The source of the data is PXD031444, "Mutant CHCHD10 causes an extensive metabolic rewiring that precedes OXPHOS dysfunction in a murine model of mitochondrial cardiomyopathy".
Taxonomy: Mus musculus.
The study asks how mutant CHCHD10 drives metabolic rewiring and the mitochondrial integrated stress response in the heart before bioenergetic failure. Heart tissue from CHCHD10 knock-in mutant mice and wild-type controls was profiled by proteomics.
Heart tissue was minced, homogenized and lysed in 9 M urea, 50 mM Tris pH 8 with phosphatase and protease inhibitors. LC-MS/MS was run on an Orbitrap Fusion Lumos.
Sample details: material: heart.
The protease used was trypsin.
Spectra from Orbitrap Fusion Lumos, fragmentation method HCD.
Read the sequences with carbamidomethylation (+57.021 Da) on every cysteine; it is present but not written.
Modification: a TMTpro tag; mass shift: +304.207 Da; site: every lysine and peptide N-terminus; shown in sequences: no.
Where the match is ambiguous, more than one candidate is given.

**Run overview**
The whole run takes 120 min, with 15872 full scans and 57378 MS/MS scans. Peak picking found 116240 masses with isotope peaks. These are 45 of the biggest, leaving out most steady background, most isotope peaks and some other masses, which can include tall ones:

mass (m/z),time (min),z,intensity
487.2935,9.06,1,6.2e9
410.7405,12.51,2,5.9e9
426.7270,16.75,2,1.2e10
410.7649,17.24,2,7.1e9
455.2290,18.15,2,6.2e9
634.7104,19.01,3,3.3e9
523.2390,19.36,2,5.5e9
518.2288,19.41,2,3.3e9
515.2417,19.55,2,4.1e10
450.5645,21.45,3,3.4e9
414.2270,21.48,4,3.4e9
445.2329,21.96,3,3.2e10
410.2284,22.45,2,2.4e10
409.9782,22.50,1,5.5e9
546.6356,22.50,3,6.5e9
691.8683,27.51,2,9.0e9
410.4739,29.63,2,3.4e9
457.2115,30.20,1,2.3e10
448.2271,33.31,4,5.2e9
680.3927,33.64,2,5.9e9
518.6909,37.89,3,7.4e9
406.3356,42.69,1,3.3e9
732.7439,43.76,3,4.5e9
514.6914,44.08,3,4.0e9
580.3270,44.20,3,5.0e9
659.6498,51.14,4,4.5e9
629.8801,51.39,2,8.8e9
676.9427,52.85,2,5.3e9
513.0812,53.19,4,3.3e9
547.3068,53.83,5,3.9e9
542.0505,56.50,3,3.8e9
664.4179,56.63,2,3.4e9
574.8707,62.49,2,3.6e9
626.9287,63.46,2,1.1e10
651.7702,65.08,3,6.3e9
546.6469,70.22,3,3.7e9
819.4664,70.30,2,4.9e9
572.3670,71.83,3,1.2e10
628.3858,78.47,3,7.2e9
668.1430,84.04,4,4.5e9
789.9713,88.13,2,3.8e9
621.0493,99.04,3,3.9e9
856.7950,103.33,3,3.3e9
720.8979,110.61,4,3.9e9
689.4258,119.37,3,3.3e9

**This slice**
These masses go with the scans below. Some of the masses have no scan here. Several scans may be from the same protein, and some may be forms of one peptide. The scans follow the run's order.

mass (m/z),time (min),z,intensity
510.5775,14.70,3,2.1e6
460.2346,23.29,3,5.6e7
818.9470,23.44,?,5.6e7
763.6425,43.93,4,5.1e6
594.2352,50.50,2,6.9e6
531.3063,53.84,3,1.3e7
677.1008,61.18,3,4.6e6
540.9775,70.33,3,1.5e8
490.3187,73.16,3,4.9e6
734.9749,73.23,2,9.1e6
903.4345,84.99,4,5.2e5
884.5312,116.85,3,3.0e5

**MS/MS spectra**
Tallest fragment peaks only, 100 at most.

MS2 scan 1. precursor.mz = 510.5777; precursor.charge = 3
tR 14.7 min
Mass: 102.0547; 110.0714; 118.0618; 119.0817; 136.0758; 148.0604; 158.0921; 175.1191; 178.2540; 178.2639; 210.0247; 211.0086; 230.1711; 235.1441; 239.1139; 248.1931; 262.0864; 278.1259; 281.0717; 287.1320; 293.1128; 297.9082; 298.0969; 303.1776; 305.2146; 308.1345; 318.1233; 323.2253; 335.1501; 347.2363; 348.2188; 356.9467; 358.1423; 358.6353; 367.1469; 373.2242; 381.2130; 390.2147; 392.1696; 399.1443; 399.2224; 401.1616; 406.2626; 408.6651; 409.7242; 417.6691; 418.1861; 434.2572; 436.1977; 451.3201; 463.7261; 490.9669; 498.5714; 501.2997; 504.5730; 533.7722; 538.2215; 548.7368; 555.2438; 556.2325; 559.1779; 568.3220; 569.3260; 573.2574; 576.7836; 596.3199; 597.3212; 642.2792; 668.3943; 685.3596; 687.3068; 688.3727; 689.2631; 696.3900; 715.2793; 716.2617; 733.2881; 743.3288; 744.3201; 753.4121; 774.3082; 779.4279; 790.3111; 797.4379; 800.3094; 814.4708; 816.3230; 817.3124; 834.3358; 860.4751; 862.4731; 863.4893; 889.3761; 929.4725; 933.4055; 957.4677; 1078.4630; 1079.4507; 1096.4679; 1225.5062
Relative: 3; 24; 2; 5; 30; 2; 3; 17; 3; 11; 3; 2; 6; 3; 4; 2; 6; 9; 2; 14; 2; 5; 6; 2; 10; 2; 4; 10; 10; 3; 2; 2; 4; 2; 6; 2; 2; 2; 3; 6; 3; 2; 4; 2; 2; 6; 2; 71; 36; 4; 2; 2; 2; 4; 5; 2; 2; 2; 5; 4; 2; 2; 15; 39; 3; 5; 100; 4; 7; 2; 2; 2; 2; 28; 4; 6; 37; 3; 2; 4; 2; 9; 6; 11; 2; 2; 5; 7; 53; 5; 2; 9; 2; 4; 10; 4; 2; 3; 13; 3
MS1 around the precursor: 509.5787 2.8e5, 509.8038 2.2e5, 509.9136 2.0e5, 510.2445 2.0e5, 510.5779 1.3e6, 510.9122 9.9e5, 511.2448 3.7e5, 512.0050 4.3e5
Assignments:
m/z 175.1191: y1+ +R
m/z 335.1501: y2+ +C
m/z 436.1977: y3+ +T
m/z 573.2574: y4+ +H
m/z 287.1320: y4++
m/z 733.2881: y5+ +C
m/z 367.1469: y5++
m/z 834.3358: y6+ +T
m/z 417.6691: y6++
m/z 933.4055: y7+ +V
m/z 1096.4679: y8+ +Y
m/z 548.7368: y8++
m/z 434.2572: b1+ +E
m/z 597.3212: b2+ +Y
m/z 696.3900: b3+ +V
m/z 797.4379: b4+ +T
m/z 957.4677: b5+ +C
m/z 158.0921: y1-NH3+
m/z 318.1233: y2-NH3+
m/z 418.1861: y3-H2O+
m/z 555.2438: y4-H2O+
m/z 556.2325: y4-NH3+
m/z 278.1259: y4-H2O++
m/z 715.2793: y5-H2O+
m/z 716.2617: y5-NH3+
m/z 358.1423: y5-H2O++
m/z 358.6353: y5-NH3++
m/z 816.3230: y6-H2O+
m/z 817.3124: y6-NH3+
m/z 408.6651: y6-H2O++
m/z 1078.4630: y8-H2O+
m/z 1079.4507: y8-NH3+
m/z 779.4279: b4-H2O+
m/z 406.2626: a1+
m/z 569.3260: a2+
m/z 668.3943: a3+
m/z 929.4725: a5+
m/z 504.5730: p-H2O+++
m/z 239.1139: int(HT)
m/z 262.0864: int(TC)
m/z 298.0969: int(CH)
m/z 399.1443: int(TCH)
m/z 559.1779: int(CHTC)
m/z 102.0547: immonium E
m/z 110.0714: immonium H
m/z 136.0758: immonium Y
m/z 305.2146: intact tag
Best candidate: EYVTCHTCR
Chance of being right: 0.99
From: Eukaryotic translation initiation factor 2 subunit 2 (Eif2s2, Q99L45)

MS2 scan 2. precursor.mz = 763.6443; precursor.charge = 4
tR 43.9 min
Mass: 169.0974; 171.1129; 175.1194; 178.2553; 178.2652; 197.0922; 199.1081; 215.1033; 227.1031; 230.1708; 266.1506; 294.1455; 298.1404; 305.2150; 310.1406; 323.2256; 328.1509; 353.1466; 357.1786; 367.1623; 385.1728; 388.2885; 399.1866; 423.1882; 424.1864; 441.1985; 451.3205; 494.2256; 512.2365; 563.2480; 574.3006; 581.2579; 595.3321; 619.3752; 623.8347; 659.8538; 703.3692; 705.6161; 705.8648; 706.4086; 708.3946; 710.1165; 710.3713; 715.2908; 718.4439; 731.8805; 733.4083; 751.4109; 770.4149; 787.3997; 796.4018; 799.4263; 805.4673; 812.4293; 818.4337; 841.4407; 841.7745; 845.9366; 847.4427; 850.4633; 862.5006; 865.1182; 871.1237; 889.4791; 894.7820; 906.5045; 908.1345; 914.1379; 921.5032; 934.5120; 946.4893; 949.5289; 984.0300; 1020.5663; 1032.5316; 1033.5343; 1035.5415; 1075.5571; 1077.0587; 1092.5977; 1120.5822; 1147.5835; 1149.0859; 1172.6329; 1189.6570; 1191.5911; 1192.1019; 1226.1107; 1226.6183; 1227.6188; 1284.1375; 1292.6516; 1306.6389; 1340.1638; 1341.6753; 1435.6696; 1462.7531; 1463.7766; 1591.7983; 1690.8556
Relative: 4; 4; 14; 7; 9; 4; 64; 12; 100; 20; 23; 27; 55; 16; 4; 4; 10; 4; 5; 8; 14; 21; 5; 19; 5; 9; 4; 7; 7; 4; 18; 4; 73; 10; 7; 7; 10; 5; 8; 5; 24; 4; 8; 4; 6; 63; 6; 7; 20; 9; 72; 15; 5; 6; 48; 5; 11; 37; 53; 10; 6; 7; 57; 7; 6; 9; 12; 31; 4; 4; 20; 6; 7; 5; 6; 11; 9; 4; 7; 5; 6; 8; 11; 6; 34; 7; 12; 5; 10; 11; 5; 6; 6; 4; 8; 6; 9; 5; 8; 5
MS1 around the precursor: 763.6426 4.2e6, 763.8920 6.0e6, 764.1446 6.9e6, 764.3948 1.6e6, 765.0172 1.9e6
Assignments: -
Best candidate: unidentified

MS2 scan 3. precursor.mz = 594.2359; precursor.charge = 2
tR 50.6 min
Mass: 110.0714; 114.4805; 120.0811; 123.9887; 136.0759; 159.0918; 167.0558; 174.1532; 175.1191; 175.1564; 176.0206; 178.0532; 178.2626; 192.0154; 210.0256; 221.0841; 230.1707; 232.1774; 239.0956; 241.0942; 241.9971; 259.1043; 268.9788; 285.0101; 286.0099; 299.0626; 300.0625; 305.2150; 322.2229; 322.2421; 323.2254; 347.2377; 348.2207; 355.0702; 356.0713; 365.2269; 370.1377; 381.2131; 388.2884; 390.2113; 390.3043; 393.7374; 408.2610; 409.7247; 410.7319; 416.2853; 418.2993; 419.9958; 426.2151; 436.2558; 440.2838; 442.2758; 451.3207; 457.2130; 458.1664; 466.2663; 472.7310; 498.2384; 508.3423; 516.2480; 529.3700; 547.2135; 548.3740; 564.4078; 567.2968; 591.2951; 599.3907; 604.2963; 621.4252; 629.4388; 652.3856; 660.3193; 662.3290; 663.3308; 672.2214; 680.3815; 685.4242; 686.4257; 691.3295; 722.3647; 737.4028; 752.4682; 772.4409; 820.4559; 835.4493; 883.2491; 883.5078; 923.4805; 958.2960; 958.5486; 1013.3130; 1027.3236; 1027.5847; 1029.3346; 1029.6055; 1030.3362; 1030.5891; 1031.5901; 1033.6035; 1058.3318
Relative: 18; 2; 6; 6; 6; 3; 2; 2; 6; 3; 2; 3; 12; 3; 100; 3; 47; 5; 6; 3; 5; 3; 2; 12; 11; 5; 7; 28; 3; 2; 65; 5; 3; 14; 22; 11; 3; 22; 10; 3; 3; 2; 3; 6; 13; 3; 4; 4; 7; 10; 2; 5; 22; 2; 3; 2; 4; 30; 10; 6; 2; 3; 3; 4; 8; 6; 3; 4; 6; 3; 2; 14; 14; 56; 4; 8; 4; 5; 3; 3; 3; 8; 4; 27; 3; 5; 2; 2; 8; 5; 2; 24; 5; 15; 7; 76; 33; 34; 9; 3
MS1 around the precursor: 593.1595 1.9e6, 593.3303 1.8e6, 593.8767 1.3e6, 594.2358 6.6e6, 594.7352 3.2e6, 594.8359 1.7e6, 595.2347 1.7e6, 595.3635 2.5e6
Assignments: -
Best candidate: unidentified

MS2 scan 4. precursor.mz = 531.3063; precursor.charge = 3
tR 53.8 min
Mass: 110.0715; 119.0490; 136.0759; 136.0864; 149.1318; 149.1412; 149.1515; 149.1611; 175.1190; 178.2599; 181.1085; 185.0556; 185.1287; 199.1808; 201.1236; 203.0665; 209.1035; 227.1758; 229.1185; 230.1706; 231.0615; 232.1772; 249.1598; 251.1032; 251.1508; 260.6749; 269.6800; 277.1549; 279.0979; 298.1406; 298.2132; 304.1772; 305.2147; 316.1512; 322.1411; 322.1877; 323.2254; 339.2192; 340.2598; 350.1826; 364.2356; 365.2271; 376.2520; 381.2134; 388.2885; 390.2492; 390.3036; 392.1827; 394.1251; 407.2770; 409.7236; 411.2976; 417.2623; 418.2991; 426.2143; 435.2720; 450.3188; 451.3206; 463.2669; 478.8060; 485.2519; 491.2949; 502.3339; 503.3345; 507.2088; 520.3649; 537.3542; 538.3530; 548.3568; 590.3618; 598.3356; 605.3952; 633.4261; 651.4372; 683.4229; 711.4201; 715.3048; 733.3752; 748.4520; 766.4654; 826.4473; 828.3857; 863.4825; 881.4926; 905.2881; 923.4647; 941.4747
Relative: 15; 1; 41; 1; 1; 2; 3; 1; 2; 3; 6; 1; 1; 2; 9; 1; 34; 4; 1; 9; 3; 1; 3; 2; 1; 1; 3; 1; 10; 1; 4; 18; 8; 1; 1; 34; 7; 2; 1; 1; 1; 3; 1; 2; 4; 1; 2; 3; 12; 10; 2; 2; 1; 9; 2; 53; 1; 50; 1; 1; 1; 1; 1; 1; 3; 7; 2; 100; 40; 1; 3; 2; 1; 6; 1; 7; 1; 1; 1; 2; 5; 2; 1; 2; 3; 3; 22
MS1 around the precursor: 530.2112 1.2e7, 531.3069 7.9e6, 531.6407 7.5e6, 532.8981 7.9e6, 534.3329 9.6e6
Assignments: -
Best candidate: no confident match

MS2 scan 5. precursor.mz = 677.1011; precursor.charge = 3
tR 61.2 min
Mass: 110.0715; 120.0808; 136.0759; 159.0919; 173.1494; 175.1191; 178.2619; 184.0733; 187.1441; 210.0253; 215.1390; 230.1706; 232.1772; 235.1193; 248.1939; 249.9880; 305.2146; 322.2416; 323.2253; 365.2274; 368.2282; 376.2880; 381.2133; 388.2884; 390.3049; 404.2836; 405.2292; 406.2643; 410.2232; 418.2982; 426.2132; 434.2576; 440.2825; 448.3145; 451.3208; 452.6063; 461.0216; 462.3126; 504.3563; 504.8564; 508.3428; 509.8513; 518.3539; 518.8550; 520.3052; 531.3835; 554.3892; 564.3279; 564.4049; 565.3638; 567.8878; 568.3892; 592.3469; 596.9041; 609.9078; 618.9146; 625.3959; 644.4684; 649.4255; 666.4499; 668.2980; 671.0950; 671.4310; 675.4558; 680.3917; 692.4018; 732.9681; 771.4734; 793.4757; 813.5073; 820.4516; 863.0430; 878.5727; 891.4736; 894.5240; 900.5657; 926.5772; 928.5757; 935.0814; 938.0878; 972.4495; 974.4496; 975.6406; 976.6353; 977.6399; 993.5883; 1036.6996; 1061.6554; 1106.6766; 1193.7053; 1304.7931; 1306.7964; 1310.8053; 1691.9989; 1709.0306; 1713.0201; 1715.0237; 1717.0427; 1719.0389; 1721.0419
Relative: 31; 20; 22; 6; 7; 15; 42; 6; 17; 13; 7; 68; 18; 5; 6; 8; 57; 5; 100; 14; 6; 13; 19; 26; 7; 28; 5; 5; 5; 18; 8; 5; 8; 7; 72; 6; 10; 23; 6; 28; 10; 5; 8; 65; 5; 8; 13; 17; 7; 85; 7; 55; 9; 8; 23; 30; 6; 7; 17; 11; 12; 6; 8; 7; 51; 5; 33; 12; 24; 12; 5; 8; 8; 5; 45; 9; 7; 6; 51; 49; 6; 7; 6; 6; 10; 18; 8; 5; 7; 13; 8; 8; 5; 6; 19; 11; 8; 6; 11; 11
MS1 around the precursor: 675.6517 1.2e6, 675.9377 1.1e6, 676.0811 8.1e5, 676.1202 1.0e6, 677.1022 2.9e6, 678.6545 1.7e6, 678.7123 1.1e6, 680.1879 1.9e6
Assignments:
m/z 451.3208: y1+ +K
m/z 508.3428: y2+ +G
m/z 565.3638: y3+ +G
m/z 680.3917: y4+ +D
m/z 793.4757: y5+ +L
m/z 894.5240: y6+ +T
m/z 993.5883: y7+ +V
m/z 1106.6766: y8+ +L
m/z 1193.7053: y9+ +S
m/z 813.5073: y10++ +K
m/z 404.2836: b1+ +V
m/z 462.3126: b3++ +KS
m/z 1036.6996: b4+ +L
m/z 518.8550: b4++
m/z 568.3892: b5++ +V
m/z 618.9146: b6++ +T
m/z 675.4558: b7++ +L
m/z 732.9681: b8++ +D
m/z 509.8513: b4-H2O++
m/z 609.9078: b6-H2O++
m/z 666.4499: b7-H2O++
m/z 376.2880: a1+
m/z 671.0950: p-H2O+++
m/z 671.4310: p-NH3+++
m/z 305.2146: intact tag
Best candidate: VKSLVTLDGGK
Chance of being right: 0.99
From: Fatty acid-binding protein, heart (Fabp3, P11404)

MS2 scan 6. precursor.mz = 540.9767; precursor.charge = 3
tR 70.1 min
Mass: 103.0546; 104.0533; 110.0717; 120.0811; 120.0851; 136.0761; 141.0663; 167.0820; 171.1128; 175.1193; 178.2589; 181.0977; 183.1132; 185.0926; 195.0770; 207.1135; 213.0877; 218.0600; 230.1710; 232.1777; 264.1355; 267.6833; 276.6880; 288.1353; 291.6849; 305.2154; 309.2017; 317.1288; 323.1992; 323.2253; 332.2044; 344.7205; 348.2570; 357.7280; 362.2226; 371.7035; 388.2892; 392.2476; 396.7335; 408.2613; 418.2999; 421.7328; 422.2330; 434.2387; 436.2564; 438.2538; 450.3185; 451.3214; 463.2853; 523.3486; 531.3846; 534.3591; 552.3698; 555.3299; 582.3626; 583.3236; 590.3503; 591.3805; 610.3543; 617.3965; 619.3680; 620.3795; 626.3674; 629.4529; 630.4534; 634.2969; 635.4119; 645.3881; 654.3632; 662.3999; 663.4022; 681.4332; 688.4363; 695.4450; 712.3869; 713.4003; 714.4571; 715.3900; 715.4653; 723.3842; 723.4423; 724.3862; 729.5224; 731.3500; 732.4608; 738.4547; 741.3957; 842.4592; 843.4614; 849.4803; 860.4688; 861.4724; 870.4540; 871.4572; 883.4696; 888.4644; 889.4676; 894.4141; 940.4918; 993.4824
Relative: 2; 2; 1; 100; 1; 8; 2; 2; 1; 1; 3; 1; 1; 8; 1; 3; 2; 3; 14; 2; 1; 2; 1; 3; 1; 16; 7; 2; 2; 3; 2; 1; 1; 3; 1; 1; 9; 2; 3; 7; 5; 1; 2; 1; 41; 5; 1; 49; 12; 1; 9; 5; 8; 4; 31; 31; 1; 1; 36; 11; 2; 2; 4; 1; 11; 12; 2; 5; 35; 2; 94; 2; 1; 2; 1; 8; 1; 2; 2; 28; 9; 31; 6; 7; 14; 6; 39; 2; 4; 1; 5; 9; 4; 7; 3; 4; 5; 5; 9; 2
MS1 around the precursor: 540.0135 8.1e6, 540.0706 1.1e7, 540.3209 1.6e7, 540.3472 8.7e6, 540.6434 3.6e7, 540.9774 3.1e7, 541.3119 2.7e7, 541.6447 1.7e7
Assignments:
m/z 451.3214: y1+ +K
m/z 582.3626: y2+ +M
m/z 291.6849: y2++
m/z 681.4332: y3+ +V
m/z 738.4547: y4+ +G
m/z 392.2476: b1+ +S
m/z 463.2853: b2+ +A
m/z 610.3543: b3+ +F
m/z 723.4423: b4+ +L
m/z 883.4696: b5+ +C
m/z 940.4918: b6+ +G
m/z 695.4450: a4+
m/z 317.1288: int(CGV)
m/z 104.0533: immonium M
m/z 120.0811: immonium F
m/z 305.2154: intact tag
Best candidate: SAFLCGVMK
Chance of being right: 0.99
From: Heterogeneous nuclear ribonucleoprotein Q (Syncrip, Q7TMK9)

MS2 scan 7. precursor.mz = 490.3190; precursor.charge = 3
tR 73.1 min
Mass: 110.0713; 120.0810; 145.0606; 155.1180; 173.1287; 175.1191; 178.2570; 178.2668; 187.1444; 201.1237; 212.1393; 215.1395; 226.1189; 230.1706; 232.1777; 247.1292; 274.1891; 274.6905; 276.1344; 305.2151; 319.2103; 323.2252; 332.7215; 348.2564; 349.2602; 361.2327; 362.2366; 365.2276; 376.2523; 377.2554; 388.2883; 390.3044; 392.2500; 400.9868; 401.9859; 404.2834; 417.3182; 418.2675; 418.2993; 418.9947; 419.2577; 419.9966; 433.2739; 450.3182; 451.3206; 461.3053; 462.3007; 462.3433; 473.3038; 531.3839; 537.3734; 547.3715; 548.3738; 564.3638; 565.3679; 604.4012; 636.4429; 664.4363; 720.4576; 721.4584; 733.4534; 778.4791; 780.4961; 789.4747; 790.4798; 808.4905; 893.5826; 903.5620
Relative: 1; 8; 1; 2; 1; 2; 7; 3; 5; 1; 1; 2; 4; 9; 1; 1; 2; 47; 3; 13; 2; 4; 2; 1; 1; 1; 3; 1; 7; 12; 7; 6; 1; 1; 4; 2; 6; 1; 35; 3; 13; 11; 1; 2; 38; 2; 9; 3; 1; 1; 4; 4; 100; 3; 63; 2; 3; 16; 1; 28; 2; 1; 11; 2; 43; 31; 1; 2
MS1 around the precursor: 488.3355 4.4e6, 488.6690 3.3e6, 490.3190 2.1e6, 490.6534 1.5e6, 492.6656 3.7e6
Assignments:
m/z 451.3206: y1+ +K
m/z 548.3738: y2+ +P
m/z 274.6905: y2++
m/z 418.2993: b1+ +L
m/z 565.3679: b2+ +F
m/z 664.4363: b3+ +V
m/z 721.4584: b4+ +G
m/z 808.4905: b5+ +S
m/z 790.4798: b5-H2O+
m/z 903.5620: b6-H2O+
m/z 390.3044: a1+
m/z 537.3734: a2+
m/z 636.4429: a3+
m/z 780.4961: a5+
m/z 145.0606: int(GS)
m/z 173.1287: int(SI-CO)
m/z 201.1237: int(SI)
m/z 120.0810: immonium F
m/z 305.2151: intact tag
Best candidate: LFVGSIPK
Chance of being right: 0.99
From: Heterogeneous nuclear ribonucleoprotein Q (Syncrip, Q7TMK9)

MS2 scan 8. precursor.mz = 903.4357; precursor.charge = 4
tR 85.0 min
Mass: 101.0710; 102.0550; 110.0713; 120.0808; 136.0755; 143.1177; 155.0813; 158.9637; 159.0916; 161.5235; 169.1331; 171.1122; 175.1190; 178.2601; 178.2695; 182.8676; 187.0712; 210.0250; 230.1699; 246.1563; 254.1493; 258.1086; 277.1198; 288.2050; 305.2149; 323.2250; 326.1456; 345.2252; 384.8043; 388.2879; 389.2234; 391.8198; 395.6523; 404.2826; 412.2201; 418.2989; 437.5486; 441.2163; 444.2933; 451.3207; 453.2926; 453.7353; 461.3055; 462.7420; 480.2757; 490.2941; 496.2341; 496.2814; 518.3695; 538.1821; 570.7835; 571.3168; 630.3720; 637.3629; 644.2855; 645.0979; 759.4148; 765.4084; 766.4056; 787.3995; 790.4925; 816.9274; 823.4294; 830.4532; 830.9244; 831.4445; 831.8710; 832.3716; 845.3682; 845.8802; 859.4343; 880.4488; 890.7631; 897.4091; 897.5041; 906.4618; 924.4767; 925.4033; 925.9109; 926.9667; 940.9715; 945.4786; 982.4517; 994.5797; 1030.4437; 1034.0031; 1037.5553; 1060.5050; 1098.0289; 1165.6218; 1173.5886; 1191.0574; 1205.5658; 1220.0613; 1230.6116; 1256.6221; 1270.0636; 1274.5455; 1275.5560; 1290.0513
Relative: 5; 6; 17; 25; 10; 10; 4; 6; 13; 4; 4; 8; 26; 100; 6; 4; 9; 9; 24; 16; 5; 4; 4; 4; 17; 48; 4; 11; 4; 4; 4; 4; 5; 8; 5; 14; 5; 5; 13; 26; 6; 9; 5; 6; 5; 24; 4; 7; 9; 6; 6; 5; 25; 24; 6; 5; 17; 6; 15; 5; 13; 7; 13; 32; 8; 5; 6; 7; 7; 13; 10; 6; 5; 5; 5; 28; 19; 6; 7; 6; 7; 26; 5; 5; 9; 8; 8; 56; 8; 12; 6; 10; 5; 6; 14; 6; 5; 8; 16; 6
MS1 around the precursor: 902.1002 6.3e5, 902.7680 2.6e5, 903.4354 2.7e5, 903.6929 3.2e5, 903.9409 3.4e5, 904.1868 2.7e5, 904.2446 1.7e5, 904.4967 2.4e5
Assignments:
m/z 175.1190: y1+ +R
m/z 246.1563: y2+ +A
m/z 345.2252: y3+ +V
m/z 444.2933: y4+ +V
m/z 630.3720: y5+ +W
m/z 759.4148: y6+ +E
m/z 830.4532: y7+ +A
m/z 945.4786: y8+ +D
m/z 1060.5050: y9+ +D
m/z 1173.5886: y10+ +I
m/z 1230.6116: y11+ +G
m/z 490.2941: b3+ +GGA
m/z 637.3629: b4+ +F
m/z 766.4056: b5+ +E
m/z 823.4294: b6+ +G
m/z 924.4767: b7+ +T
m/z 1037.5553: b8+ +L
m/z 1165.6218: b9+ +Q
m/z 830.9244: b14++
m/z 859.4343: b15++ +G
m/z 940.9715: b16++ +Y
m/z 1034.0031: b18++ +GE
m/z 1098.0289: b20++ +GA
m/z 1191.0574: b22++ +GE
m/z 906.4618: b7-H2O+
m/z 143.1177: int(GI-CO)
m/z 155.0813: int(GP)
m/z 171.1122: int(GI)
m/z 187.0712: int(EG)
m/z 258.1086: int(EGA)
m/z 277.1198: int(FE)
m/z 496.2341: int(PFGHG)
m/z 101.0710: immonium Q
m/z 102.0550: immonium E
m/z 110.0713: immonium H
m/z 120.0808: immonium F
m/z 136.0755: immonium Y
m/z 159.0916: immonium W
m/z 305.2149: intact tag
Best candidate: GGAFEGTLQGPFGHGYGEGAGEGIDDAEWVVAR
Chance of being right: 0.99
From: EH domain-containing protein 3 (Ehd3, Q9QXY6)

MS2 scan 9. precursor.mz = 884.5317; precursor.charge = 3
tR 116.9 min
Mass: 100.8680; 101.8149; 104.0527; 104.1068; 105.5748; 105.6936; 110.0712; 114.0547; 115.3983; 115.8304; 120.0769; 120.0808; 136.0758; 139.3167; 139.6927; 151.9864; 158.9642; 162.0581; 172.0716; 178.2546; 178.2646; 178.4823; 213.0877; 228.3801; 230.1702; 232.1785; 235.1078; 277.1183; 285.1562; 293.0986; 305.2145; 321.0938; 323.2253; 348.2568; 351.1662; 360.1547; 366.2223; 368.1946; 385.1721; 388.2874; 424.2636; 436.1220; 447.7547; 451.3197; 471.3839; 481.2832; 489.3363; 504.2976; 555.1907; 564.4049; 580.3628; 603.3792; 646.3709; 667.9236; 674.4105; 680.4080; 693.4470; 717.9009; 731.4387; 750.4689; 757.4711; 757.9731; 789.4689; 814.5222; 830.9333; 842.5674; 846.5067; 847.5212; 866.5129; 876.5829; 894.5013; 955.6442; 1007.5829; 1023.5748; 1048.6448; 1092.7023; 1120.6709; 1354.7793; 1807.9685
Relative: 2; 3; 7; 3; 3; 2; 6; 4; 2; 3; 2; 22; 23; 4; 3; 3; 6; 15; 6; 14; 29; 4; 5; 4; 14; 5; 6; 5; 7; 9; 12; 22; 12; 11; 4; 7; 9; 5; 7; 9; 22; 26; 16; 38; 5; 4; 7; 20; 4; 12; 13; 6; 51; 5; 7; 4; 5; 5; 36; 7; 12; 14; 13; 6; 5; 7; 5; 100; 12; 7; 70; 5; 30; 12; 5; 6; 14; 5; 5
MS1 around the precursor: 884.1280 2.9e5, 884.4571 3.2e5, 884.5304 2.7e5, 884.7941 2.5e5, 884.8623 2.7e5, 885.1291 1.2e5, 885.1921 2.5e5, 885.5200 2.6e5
Assignments:
m/z 451.3197: y1+ +K
m/z 580.3628: y2+ +E
m/z 693.4470: y3+ +L
m/z 750.4689: y4+ +G
m/z 847.5212: y5+ +P
m/z 424.2636: y5++
m/z 489.3363: b2+ +AL
m/z 603.3792: b3+ +N
m/z 674.4105: b4+ +A
m/z 731.4387: b5+ +G
m/z 894.5013: b6+ +Y
m/z 1007.5829: b7+ +I
m/z 1120.6709: b8+ +L
m/z 348.2568: a1+
m/z 172.0716: int(NG)
m/z 285.1562: int(LNG)
m/z 136.0758: immonium Y
m/z 305.2145: intact tag
Best candidate: ALNAGYILNGLTVSIPGLEK
Chance of being right: 0.99
From: Coatomer subunit gamma-1 (Copg1, Q9QZE5)

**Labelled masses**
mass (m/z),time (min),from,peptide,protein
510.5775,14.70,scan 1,EYVTCHTCR,Eif2s2
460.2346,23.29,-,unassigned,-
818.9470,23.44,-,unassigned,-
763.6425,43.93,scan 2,unassigned,-
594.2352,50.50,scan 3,unassigned,-
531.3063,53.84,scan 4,unassigned,-
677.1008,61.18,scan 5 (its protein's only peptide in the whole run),VKSLVTLDGGK,Fabp3 (rests on one peptide)
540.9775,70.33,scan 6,SAFLCGVMK,Syncrip
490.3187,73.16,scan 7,LFVGSIPK,Syncrip
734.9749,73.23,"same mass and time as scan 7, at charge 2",LFVGSIPK,Syncrip
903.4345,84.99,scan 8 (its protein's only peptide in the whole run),GGAFEGTLQGPFGHGYGEGAGEGIDDAEWVVAR,Ehd3 (rests on one peptide)
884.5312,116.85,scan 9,ALNAGYILNGLTVSIPGLEK,Copg1

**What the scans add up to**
- Scans 6 and 7: 2 peptides of Heterogeneous nuclear ribonucleoprotein Q (Syncrip, Q7TMK9). These scans cover residues 92-100 and 245-252 of its 623 residues.